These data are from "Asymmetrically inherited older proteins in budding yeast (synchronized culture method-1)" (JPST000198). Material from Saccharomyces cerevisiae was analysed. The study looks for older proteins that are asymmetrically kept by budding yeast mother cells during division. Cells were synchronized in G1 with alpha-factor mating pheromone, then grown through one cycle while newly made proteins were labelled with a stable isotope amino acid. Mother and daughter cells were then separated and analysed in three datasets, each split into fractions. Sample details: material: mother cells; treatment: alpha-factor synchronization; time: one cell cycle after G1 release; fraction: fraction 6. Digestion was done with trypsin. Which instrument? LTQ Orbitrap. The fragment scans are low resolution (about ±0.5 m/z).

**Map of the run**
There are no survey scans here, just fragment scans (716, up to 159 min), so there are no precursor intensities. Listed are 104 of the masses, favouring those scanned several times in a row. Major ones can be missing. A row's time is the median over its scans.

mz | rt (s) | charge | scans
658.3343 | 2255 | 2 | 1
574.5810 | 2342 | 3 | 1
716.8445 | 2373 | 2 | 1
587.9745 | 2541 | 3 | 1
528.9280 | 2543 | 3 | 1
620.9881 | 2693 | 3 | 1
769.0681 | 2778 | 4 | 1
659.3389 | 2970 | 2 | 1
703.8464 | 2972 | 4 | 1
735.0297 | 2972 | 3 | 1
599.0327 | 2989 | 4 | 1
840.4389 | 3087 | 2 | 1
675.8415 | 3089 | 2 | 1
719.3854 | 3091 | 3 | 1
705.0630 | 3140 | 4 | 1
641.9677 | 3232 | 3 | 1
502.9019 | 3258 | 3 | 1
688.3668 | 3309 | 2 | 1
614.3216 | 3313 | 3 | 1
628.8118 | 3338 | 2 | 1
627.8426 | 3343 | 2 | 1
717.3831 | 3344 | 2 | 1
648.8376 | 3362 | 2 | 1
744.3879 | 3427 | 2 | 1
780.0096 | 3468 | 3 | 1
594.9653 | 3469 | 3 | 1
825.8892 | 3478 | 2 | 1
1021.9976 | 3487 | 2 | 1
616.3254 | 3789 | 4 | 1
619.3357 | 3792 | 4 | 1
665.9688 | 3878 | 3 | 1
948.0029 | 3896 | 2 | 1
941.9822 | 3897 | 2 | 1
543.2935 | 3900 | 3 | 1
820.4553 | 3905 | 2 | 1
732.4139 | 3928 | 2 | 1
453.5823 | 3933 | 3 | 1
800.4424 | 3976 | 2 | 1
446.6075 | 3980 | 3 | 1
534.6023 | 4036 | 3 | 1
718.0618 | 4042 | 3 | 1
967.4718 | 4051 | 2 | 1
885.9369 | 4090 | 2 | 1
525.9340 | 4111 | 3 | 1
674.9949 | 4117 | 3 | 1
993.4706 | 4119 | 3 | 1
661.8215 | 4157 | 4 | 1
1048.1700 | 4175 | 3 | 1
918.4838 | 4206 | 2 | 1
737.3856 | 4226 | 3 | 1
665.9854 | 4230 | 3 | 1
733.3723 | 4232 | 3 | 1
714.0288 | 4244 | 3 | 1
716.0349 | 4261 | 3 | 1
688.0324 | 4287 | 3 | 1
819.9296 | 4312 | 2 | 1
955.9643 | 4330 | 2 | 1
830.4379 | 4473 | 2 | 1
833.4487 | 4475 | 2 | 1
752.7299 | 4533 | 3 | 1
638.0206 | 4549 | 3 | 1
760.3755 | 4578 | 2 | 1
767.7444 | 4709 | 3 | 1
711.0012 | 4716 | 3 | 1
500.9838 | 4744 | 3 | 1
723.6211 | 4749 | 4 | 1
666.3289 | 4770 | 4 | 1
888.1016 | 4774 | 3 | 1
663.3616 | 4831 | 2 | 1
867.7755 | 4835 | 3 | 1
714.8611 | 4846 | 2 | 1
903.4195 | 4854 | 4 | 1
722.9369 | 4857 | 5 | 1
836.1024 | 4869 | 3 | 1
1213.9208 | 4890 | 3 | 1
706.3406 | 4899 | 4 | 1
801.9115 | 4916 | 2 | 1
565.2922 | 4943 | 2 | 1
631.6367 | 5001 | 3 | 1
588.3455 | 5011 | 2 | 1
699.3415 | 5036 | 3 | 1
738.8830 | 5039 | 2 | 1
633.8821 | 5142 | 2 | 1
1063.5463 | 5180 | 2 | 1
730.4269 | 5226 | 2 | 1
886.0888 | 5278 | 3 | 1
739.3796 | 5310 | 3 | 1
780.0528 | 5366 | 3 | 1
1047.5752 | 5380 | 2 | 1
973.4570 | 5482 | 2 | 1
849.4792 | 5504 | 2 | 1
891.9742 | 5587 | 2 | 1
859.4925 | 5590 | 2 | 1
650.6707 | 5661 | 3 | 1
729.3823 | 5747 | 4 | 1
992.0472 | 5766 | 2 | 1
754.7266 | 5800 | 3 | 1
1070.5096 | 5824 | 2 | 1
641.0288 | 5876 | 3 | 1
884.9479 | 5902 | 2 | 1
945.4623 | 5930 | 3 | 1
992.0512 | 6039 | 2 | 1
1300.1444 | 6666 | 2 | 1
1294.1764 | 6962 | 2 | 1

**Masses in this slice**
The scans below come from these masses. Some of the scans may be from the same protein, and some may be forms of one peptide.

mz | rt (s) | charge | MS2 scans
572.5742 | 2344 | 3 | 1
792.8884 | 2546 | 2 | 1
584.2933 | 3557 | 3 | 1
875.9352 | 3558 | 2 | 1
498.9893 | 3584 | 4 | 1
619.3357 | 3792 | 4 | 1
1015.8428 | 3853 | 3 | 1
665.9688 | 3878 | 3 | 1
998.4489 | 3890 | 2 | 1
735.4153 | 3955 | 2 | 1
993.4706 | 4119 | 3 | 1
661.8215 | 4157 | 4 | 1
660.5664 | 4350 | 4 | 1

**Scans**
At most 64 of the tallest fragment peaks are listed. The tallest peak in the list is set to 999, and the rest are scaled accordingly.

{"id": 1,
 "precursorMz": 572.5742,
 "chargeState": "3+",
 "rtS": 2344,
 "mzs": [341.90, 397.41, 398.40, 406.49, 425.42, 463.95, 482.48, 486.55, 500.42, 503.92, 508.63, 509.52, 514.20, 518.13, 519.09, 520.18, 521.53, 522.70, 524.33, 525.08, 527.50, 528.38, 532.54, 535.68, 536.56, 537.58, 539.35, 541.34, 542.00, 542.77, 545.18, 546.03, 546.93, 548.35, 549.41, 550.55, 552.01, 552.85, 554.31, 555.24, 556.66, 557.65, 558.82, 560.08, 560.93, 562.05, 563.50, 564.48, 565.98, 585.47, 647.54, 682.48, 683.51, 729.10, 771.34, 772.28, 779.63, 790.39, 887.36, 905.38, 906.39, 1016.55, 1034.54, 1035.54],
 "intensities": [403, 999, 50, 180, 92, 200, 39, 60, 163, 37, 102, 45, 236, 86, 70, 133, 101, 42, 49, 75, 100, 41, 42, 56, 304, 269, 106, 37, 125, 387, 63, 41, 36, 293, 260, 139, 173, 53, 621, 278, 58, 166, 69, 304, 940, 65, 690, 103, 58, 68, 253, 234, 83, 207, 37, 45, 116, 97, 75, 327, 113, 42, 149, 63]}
Interpretation: TGTYHDDDEPC(cam)HLR
Posterior probability: 0.99
Alternative assignments: -
Protein: Probable electron transfer flavoprotein-ubiquinone oxidoreductase, mitochondrial (CIR2, Q08822)
Annotation: 341.90 = y5 2+ | 406.49 = y6 2+ | 425.42 = y3 | 463.95 = y7 2+ | 518.13 = b9 2+ | 520.18 = y12 3+ | 521.53 = y8 2+ | 539.35 = y13 3+ | 560.08 = b5 | 585.47 = y4 | 647.54 = y10 2+ | 682.48 = y5 | 683.51 = y5 13C | 729.10 = y11 2+ | 779.63 = y12 2+ | 790.39 = b7 | 887.36 = b8-H2O | 905.38 = b8 | 906.39 = b8 13C | 1034.54 = b9 | 1035.54 = b9 13C

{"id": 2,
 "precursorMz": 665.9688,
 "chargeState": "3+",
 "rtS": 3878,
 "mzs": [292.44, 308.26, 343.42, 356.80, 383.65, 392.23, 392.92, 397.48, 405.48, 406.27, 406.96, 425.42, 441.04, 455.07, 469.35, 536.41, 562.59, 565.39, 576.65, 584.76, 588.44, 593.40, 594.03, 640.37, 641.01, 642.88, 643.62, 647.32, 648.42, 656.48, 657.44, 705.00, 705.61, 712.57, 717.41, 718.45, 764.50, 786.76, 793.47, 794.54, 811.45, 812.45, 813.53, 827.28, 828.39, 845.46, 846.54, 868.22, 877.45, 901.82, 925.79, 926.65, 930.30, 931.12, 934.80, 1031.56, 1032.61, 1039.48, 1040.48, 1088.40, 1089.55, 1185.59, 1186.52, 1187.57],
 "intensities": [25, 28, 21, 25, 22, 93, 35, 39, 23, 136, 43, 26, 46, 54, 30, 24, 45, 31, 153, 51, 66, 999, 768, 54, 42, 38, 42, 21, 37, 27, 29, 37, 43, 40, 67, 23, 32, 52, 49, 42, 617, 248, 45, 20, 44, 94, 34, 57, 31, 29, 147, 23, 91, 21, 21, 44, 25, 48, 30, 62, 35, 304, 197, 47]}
Interpretation: HGMKEEVPGWQEYYDK
Posterior probability: 0.99
Alternative assignments: -
Protein: Elongation factor 2 (EFT1, P32324)
Annotation: 406.27 = b7 2+ | 425.42 = y3 | 576.65 = b10 2+ | 588.44 = y4 | 593.40 = y9 2+ | 640.37 = b11 2+ | 642.88 = y10 2+ | 705.00 = b12 2+ | 717.41 = y5 | 718.45 = y5 13C | 793.47 = b7-H2O | 811.45 = b7 | 812.45 = b7 13C | 828.39 = y6-NH3 | 845.46 = y6 | 846.54 = y6 13C | 925.79 = b15 2+ | 930.30 = y15 2+ | 1031.56 = y7 | 1032.61 = y7 13C | 1185.59 = y9 | 1186.52 = y9 13C

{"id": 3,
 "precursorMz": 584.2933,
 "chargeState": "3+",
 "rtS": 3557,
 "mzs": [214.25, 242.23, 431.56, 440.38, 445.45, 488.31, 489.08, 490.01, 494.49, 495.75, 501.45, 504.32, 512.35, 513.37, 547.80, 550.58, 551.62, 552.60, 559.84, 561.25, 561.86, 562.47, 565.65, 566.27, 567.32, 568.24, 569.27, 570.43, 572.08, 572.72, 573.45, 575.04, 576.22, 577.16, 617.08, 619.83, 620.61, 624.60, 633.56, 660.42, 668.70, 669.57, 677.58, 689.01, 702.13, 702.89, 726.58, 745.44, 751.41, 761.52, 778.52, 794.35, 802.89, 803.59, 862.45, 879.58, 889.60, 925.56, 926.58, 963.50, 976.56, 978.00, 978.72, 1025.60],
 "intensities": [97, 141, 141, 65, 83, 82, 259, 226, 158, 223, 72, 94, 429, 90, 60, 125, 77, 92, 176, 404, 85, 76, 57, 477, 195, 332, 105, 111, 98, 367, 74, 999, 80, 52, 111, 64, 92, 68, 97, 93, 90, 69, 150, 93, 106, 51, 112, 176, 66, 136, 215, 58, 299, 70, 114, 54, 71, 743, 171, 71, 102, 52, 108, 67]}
Interpretation: KWVSPQYTQEEIDK
Posterior probability: 0.99
Alternative assignments: -
Protein: Apurinic-apyrimidinic endonuclease 1 (APN1, P22936)
Annotation: 445.45 = b7 2+ | 495.75 = b8 2+ | 501.45 = b4 | 504.32 = y4 | 559.84 = b9 2+ | 570.43 = a5 | 617.08 = y10-H2O 2+ | 624.60 = b10 2+ | 633.56 = y5 | 689.01 = b11 2+ | 726.58 = b6 | 745.44 = b12 2+ | 761.52 = y6 | 802.89 = b13 2+ or y13-H2O 2+ | 862.45 = y7 | 889.60 = b7 | 1025.60 = y8

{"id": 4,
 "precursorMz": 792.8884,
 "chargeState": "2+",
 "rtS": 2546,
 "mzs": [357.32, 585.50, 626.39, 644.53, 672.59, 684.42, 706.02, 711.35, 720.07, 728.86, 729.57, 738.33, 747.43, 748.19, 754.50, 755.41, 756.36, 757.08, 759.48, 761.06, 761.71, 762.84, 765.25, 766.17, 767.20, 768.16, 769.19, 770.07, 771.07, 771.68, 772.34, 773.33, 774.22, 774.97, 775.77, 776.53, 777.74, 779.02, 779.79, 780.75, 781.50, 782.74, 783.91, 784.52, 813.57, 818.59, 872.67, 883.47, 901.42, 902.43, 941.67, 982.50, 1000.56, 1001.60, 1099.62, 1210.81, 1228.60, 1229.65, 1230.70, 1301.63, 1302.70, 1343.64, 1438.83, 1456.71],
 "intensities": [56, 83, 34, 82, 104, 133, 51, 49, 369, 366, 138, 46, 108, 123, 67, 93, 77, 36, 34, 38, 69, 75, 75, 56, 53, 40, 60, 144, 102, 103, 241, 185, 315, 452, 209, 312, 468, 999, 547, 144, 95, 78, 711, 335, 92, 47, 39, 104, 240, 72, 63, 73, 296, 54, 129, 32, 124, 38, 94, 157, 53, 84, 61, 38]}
Interpretation: KIDEVVEQC(cam)EAHK
Posterior probability: 0.99
Alternative assignments: -
Protein: Glutamine-dependent NAD(+) synthetase (QNS1, P38795)
Annotation: 357.32 = b3 | 585.50 = b5 | 626.39 = y5-H2O | 672.59 = y11 2+ | 684.42 = b6 | 720.07 = b12 2+ or y12-H2O 2+ | 728.86 = y12 2+ | 754.50 = y6-H2O | 755.41 = y6-NH3 | 772.34 = y6 | 783.91 = precursor-H2O 2+ | 813.57 = b7 | 883.47 = y7-H2O | 901.42 = y7 | 902.43 = y7 13C | 941.67 = b8 | 982.50 = y8-H2O | 1000.56 = y8 | 1001.60 = y8 13C | 1099.62 = y9 | 1228.60 = y10 | 1229.65 = y10 13C | 1230.70 = b10 | 1301.63 = b11 | 1302.70 = b11 13C | 1343.64 = y11 | 1456.71 = y12

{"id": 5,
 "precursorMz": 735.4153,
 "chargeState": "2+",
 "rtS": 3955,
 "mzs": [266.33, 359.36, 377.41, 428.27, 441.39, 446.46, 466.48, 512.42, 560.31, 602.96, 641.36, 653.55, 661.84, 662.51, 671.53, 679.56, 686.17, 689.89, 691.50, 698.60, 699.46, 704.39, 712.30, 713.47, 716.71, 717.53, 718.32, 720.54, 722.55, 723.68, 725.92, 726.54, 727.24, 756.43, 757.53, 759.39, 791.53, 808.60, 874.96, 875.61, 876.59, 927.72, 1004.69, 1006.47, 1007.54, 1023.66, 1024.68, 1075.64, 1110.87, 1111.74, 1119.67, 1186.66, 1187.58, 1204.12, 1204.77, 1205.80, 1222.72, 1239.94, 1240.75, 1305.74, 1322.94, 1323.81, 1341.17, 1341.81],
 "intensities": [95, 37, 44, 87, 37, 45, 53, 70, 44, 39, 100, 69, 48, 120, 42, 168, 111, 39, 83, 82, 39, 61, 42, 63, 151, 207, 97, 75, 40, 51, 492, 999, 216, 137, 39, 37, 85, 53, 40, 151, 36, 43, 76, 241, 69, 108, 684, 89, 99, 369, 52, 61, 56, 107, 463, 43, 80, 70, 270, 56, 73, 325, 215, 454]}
Interpretation: none found

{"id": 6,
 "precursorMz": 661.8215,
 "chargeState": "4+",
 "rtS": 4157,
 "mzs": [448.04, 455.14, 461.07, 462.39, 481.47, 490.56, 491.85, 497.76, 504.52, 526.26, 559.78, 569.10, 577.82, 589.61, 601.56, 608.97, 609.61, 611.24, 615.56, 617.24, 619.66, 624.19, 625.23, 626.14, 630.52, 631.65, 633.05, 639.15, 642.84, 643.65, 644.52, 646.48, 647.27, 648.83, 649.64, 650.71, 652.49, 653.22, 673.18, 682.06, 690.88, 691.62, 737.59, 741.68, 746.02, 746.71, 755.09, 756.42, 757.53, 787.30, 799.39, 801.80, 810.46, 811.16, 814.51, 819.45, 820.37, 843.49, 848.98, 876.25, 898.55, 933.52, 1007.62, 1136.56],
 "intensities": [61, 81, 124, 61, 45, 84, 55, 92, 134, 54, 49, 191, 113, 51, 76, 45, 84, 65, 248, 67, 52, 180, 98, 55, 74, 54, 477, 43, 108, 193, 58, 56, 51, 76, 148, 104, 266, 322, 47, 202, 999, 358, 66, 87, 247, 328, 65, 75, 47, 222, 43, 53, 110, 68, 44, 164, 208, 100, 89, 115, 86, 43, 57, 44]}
Interpretation: GEVHKVEDIEQPESSHSFFSISR
Posterior probability: 0.99
Alternative assignments: -
Protein: Uncharacterized protein YBR053C (YBR053C, P38235)
Annotation: 461.07 = y12 3+ | 462.39 = y4 | 497.76 = b13 3+ or y13-H2O 3+ | 504.52 = b9 2+ | 577.82 = y10 2+ | 633.05 = b11 2+ | 690.88 = y12 2+ | 741.68 = y19 3+ | 746.02 = b13 2+ or y13-H2O 2+ | 755.09 = y13 2+ | 756.42 = y6 | 757.53 = y6 13C | 787.30 = y20 3+ | 810.46 = y14-H2O 2+ | 819.45 = y14 2+ | 820.37 = y21 3+ | 843.49 = y7 | 933.52 = y16 2+ | 1007.62 = b9

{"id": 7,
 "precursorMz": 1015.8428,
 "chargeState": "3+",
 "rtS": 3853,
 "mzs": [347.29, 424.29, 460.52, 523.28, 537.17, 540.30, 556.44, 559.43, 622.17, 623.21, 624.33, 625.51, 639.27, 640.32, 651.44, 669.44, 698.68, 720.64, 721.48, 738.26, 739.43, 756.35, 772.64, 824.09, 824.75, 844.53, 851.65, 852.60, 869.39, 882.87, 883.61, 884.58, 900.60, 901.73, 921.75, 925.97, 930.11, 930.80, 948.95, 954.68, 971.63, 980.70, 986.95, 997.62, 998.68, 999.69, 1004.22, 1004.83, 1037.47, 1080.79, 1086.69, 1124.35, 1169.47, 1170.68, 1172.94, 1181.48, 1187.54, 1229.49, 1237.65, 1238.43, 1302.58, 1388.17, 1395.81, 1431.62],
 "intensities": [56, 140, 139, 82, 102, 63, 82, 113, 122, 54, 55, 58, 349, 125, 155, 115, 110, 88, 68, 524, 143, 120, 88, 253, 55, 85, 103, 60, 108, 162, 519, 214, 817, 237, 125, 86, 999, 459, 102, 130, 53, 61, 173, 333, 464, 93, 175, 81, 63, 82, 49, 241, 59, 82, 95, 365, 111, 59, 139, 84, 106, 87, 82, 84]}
Interpretation: SPSGNEINSSTIPDNHPVLNKPALESEAK
Posterior probability: 0.99
Alternative assignments: -
Protein: Pre-tRNA-processing protein PTA1 (PTA1, Q01329)
Annotation: 347.29 = y3 | 698.68 = y13 2+ | 824.09 = y15 2+ | 844.53 = y8 | 869.39 = b9-NH3 | 900.60 = b26 3+ | 930.11 = y17 2+ | 954.68 = y27 3+ or y9-H2O | 971.63 = b19-H2O 2+ | 980.70 = b19 2+ | 986.95 = y18 2+ or y28 3+ | 1080.79 = y20 2+ | 1086.69 = y10 | 1124.35 = y21 2+ | 1169.47 = b12-H2O | 1181.48 = y22 2+ | 1187.54 = b12 | 1237.65 = y23 2+ | 1302.58 = y24 2+ | 1388.17 = y26 2+ | 1395.81 = y13 | 1431.62 = y27 2+

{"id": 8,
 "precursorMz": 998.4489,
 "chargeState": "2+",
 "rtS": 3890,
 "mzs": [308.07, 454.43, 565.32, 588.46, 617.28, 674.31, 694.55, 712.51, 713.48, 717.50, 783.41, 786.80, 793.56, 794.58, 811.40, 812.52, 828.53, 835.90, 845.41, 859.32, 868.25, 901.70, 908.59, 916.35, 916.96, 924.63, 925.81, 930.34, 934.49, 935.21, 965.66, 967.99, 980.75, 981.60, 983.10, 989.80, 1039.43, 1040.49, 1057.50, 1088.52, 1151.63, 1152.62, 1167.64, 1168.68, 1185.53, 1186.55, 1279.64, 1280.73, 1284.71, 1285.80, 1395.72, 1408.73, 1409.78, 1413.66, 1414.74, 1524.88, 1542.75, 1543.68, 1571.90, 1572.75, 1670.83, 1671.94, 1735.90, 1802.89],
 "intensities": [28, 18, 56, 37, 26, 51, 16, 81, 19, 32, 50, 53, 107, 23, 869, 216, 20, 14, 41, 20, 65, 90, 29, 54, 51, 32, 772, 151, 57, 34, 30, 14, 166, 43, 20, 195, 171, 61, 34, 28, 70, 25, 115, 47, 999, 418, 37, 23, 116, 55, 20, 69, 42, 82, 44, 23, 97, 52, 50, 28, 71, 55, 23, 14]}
Same neutral mass as scan 2, at another charge and at about the same time. Recurring here: that scan's b7, b15 2+, y4, y5, y6, y9 and y15 2+.
Interpretation: HGMKEEVPGWQEYYDK
Posterior probability: 0.99
Alternative assignments: -
Protein: Elongation factor 2 (EFT1, P32324)
Annotation: 308.07 = b3-H2O | 565.32 = b5-H2O | 588.46 = y4 | 712.51 = b6 | 713.48 = b6 13C | 717.50 = y5 | 783.41 = a7 | 793.56 = b7-H2O | 794.58 = b7-H2O 13C | 811.40 = b7 | 812.52 = b7 13C | 845.41 = y6 | 901.70 = y14 2+ | 908.59 = b8 | 925.81 = b15 2+ | 930.34 = y15 2+ | 965.66 = b9 | 989.80 = precursor-H2O 2+ | 1088.52 = y8 | 1151.63 = b10 | 1152.62 = b10 13C | 1167.64 = y9-H2O | 1168.68 = y9-H2O 13C | 1185.53 = y9 | 1186.55 = y9 13C | 1279.64 = b11 | 1280.73 = b11 13C | 1284.71 = y10 | 1285.80 = y10 13C | 1395.72 = y11-H2O | 1408.73 = b12 | 1409.78 = b12 13C | 1413.66 = y11 | 1414.74 = y11 13C | 1542.75 = y12 | 1543.68 = y12 13C | 1571.90 = b13 | 1572.75 = b13 13C | 1670.83 = y13 | 1671.94 = y13 13C

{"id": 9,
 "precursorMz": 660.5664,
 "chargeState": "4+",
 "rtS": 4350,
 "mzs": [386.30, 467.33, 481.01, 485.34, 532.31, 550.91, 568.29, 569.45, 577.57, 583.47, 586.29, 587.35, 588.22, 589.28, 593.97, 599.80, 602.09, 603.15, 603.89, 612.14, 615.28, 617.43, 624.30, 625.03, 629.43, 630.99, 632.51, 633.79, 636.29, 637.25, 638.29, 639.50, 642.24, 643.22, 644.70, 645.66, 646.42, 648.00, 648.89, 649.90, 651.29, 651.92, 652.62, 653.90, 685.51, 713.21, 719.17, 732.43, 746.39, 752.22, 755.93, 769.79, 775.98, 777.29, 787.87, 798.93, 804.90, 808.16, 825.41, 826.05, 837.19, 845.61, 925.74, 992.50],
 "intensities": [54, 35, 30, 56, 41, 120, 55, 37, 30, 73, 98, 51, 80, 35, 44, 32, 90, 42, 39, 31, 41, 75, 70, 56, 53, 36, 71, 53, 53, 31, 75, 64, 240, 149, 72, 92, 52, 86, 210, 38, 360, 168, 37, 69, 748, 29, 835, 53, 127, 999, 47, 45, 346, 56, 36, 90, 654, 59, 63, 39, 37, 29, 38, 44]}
Interpretation: GGISAVTGM(ox)AEPEYGKDYIHSVADR
Posterior probability: 0.98
Alternative assignments: -
Protein: Ceramide-binding protein SVF1 (SVF1, Q05515)
Annotation: 386.30 = b5 | 485.34 = b6 | 550.91 = y14 3+ | 586.29 = b7 | 685.51 = y18 3+ | 719.17 = b15 2+ or y19 3+ | 752.22 = y20 3+ | 775.98 = y21 3+ | 804.90 = y22 3+

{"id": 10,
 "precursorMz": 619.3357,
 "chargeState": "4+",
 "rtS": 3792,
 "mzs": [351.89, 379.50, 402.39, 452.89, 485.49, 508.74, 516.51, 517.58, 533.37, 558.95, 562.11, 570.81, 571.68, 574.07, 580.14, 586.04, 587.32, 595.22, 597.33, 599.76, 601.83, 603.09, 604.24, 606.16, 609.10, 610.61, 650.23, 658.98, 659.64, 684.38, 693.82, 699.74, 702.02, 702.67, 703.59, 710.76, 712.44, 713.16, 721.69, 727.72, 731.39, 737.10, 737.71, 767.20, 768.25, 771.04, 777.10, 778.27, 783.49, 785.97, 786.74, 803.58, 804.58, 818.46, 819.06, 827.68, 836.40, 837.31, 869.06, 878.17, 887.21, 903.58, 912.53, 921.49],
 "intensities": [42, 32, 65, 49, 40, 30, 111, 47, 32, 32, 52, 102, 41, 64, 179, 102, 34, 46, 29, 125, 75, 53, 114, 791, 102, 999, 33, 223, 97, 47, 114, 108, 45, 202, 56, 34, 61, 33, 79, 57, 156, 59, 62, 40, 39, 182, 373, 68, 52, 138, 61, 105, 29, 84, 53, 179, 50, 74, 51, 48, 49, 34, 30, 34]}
Interpretation: ETDK(+6)EVVLTHPADETTSVHILK(+6)
Posterior probability: 0.99
Alternative assignments: -
Protein: Glucose-6-phosphate 1-epimerase (YMR099C, Q03161)
Annotation: 379.50 = y3 | 516.51 = y4 | 580.14 = b10 2+ | 610.61 = y11 2+ | 658.98 = y12 2+ | 699.74 = b19 3+ | 702.67 = y6 | 703.59 = y6 13C | 777.10 = b14-H2O 2+ | 785.97 = b14 2+ | 803.58 = y7 | 804.58 = y7 13C | 827.68 = b15-H2O 2+

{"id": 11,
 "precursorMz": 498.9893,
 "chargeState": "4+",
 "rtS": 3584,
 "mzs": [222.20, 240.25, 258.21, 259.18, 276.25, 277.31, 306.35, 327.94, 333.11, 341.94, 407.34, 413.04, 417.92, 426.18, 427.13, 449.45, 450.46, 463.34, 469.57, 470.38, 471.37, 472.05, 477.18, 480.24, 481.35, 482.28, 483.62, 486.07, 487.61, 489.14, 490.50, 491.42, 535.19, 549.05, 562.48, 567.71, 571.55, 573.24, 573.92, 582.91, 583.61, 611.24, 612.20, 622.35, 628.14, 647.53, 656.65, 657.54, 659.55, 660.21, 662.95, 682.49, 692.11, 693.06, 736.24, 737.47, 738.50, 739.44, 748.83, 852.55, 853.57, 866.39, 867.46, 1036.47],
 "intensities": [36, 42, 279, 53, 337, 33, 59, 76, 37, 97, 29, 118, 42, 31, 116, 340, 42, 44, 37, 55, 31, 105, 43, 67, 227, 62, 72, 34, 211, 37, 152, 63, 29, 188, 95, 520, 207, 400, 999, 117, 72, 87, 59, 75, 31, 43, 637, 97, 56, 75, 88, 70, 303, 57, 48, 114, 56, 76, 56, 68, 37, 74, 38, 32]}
Interpretation: C(cam)SIHLAGLEDSQYKDEK
Posterior probability: 0.99
Alternative assignments: -
Protein: Protein arginine N-methyltransferase 1 (HMT1, P38074)
Annotation: 258.21 = y2-H2O | 276.25 = y2 | 341.94 = b6 2+ or y5 2+ | 427.13 = b8 2+ | 449.45 = y7 2+ | 480.24 = b4-H2O | 549.05 = b10 2+ | 562.48 = y9-H2O 2+ | 571.55 = y9 2+ | 573.24 = b15 3+ | 582.91 = y15 3+ | 611.24 = b5 | 656.65 = y11 2+ or b12 2+ | 692.11 = y12 2+ | 739.44 = b7 | 852.55 = b8 | 853.57 = b8 13C

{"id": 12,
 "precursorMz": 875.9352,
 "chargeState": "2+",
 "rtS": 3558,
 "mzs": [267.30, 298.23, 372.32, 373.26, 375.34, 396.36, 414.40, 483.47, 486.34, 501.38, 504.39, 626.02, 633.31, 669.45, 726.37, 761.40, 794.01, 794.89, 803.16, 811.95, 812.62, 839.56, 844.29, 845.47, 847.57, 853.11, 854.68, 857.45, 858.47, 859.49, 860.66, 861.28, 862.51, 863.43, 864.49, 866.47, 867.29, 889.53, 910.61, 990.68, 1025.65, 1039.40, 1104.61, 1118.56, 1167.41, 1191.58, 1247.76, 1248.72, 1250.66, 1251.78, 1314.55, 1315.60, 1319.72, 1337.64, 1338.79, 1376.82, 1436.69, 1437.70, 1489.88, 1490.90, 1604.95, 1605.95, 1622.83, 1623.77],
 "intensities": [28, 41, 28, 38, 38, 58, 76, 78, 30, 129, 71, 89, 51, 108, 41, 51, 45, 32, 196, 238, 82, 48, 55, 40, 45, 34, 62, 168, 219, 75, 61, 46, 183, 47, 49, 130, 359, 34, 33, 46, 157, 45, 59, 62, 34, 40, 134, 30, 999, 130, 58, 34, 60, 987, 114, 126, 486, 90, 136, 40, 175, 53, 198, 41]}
The same neutral mass as scan 3, at another charge and at about the same time. The peaks in common include that scan's b4, b6, b7, y4, y5, y6, y7 and y8.
Interpretation: KWVSPQYTQEEIDK
Posterior probability: 0.99
Alternative assignments: -
Protein: Apurinic-apyrimidinic endonuclease 1 (APN1, P22936)
Annotation: 298.23 = b2-NH3 | 375.34 = y3 | 396.36 = b3-H2O | 414.40 = b3 | 483.47 = b4-H2O | 486.34 = y4-H2O | 501.38 = b4 | 504.39 = y4 | 626.02 = y10 2+ | 633.31 = y5 | 669.45 = y11 2+ | 726.37 = b6 | 761.40 = y6 | 803.16 = b13 2+ or y13-H2O 2+ | 811.95 = y13 2+ | 862.51 = y7 | 863.43 = y7 13C | 867.29 = precursor-H2O 2+ | 889.53 = b7 | 990.68 = b8 | 1025.65 = y8 | 1118.56 = b9 | 1247.76 = b10 | 1248.72 = b10 13C | 1250.66 = y10 | 1251.78 = y10 13C | 1319.72 = y11-H2O | 1337.64 = y11 | 1338.79 = y11 13C | 1376.82 = b11 | 1436.69 = y12 | 1437.70 = y12 13C | 1489.88 = b12 | 1490.90 = b12 13C | 1604.95 = b13 | 1622.83 = y13 | 1623.77 = y13 13C

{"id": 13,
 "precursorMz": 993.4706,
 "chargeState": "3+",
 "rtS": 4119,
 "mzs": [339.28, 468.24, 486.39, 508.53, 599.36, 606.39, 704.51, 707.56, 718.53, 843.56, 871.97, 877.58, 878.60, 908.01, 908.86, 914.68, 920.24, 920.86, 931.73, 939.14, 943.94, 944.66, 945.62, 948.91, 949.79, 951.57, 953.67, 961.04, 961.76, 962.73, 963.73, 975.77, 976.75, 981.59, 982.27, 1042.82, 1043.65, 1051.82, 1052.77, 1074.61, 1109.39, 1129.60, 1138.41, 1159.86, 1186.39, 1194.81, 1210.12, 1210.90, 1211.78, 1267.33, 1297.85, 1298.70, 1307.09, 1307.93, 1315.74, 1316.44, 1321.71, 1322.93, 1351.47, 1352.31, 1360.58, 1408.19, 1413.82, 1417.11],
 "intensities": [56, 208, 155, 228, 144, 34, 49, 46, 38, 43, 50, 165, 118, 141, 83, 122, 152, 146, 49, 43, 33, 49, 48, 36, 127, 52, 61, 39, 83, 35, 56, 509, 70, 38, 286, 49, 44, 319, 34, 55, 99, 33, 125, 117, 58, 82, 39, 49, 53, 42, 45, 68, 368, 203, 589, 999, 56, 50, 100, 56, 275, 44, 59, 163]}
Interpretation: YGKPNTTDSNTNSNASDHIQELTTELK
Posterior probability: 0.99
Alternative assignments: -
Protein: E3 ubiquitin-protein ligase BRE1 (BRE1, Q07457)
Annotation: 606.39 = y10 2+ | 704.51 = y6 | 707.56 = y12 2+ | 843.56 = y15 2+ | 877.58 = b8 or y24 3+ | 920.24 = y25 3+ | 961.76 = y8 | 962.73 = y8 13C | 1051.82 = y19 2+ | 1074.61 = y9 | 1109.39 = y20 2+ | 1138.41 = b21 2+ | 1159.86 = y21 2+ | 1194.81 = b22 2+ | 1210.12 = y22 2+ | 1211.78 = y10 | 1267.33 = y23 2+ | 1307.09 = y24-H2O 2+ or y24-NH3 2+ | 1315.74 = y24 2+ | 1351.47 = b25-H2O 2+ or b25-NH3 2+ | 1360.58 = b25 2+ | 1413.82 = y12 | 1417.11 = b26 2+

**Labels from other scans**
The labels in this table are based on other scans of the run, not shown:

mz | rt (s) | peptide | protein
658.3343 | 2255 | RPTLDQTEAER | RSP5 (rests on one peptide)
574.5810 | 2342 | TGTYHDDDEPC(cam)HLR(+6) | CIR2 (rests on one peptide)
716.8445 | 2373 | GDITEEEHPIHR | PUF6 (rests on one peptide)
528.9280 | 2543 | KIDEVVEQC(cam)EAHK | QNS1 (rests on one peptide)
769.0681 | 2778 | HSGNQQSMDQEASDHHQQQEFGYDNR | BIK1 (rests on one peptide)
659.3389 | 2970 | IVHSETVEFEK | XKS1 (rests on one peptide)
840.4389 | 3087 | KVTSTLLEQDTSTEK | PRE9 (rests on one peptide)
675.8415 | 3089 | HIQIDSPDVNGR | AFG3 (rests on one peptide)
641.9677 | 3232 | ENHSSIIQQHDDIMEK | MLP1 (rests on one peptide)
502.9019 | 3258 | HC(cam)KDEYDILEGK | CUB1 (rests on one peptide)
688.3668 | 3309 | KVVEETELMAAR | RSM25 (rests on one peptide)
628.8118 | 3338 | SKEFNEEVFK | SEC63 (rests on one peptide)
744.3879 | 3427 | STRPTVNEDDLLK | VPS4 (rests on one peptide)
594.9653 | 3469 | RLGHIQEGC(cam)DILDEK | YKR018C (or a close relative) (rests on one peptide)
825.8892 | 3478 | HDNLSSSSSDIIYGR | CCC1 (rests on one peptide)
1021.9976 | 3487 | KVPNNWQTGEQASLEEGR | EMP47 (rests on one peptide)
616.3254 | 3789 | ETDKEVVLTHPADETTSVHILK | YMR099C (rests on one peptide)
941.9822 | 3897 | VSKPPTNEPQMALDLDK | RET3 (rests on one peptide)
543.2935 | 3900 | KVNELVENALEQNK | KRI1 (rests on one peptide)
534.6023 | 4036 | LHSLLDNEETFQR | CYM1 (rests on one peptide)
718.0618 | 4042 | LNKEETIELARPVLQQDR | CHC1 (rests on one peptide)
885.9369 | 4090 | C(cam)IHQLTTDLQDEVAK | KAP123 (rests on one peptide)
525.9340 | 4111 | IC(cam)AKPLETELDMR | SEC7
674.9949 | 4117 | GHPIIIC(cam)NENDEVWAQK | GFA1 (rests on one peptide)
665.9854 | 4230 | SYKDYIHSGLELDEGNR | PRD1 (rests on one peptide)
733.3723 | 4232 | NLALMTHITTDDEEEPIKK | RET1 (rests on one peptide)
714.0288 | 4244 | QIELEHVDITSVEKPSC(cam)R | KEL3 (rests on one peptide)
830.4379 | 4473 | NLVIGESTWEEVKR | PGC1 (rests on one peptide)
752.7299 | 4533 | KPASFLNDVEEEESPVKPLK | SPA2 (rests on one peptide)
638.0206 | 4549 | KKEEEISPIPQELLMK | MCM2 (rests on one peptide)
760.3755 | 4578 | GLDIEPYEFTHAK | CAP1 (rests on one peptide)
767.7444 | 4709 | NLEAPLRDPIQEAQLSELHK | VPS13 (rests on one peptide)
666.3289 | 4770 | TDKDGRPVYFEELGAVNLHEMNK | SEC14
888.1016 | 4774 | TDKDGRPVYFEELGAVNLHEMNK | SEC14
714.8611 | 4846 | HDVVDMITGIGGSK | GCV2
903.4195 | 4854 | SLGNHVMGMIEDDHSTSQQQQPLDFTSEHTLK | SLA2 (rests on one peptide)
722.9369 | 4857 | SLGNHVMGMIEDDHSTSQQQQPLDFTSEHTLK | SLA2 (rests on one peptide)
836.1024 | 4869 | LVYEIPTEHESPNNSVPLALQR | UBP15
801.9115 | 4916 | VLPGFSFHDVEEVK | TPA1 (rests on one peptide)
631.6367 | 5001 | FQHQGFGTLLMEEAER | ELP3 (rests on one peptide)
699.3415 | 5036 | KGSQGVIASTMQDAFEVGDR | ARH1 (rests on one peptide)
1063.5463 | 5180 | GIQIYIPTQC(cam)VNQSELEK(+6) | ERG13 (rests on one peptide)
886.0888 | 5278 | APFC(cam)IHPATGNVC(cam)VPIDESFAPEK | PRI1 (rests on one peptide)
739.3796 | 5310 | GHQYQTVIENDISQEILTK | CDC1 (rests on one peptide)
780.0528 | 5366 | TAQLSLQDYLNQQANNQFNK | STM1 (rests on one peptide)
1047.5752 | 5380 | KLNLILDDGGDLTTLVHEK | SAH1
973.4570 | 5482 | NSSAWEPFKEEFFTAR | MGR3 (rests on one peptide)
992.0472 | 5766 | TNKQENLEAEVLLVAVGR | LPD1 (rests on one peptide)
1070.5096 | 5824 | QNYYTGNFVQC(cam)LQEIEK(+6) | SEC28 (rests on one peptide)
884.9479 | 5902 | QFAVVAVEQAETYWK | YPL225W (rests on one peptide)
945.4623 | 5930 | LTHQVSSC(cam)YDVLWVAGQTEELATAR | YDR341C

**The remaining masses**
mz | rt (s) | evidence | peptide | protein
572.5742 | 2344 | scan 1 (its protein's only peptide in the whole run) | TGTYHDDDEPC(cam)HLR | CIR2 (rests on one peptide)
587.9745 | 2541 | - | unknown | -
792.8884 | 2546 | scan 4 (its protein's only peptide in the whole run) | KIDEVVEQC(cam)EAHK | QNS1 (rests on one peptide)
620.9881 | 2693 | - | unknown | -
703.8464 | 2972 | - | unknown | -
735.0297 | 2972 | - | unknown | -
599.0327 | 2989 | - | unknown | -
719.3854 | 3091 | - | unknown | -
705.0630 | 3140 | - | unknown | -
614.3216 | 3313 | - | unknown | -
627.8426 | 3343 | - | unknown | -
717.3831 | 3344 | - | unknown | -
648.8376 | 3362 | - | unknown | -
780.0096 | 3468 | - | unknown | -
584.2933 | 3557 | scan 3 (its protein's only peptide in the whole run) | KWVSPQYTQEEIDK | APN1 (rests on one peptide)
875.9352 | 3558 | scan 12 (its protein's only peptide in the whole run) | KWVSPQYTQEEIDK | APN1 (rests on one peptide)
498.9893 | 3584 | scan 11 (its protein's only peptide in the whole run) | C(cam)SIHLAGLEDSQYKDEK | HMT1 (rests on one peptide)
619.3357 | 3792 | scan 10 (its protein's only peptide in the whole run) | ETDK(+6)EVVLTHPADETTSVHILK(+6) | YMR099C (rests on one peptide)
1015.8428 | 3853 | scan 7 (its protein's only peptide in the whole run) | SPSGNEINSSTIPDNHPVLNKPALESEAK | PTA1 (rests on one peptide)
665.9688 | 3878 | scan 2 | HGMKEEVPGWQEYYDK | EFT1
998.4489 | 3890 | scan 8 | HGMKEEVPGWQEYYDK | EFT1
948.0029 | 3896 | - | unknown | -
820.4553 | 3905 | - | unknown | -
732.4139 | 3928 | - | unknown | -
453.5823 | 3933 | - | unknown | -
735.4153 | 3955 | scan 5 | unknown | -
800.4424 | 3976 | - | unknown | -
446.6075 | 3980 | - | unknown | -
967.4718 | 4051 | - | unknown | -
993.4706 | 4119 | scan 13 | YGKPNTTDSNTNSNASDHIQELTTELK | BRE1
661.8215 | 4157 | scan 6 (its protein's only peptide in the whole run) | GEVHKVEDIEQPESSHSFFSISR | YBR053C (rests on one peptide)
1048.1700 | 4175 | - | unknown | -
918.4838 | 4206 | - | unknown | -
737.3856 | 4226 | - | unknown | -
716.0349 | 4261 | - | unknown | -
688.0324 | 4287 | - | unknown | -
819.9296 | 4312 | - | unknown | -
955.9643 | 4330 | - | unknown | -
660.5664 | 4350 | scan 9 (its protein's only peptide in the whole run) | GGISAVTGM(ox)AEPEYGKDYIHSVADR | SVF1 (rests on one peptide)
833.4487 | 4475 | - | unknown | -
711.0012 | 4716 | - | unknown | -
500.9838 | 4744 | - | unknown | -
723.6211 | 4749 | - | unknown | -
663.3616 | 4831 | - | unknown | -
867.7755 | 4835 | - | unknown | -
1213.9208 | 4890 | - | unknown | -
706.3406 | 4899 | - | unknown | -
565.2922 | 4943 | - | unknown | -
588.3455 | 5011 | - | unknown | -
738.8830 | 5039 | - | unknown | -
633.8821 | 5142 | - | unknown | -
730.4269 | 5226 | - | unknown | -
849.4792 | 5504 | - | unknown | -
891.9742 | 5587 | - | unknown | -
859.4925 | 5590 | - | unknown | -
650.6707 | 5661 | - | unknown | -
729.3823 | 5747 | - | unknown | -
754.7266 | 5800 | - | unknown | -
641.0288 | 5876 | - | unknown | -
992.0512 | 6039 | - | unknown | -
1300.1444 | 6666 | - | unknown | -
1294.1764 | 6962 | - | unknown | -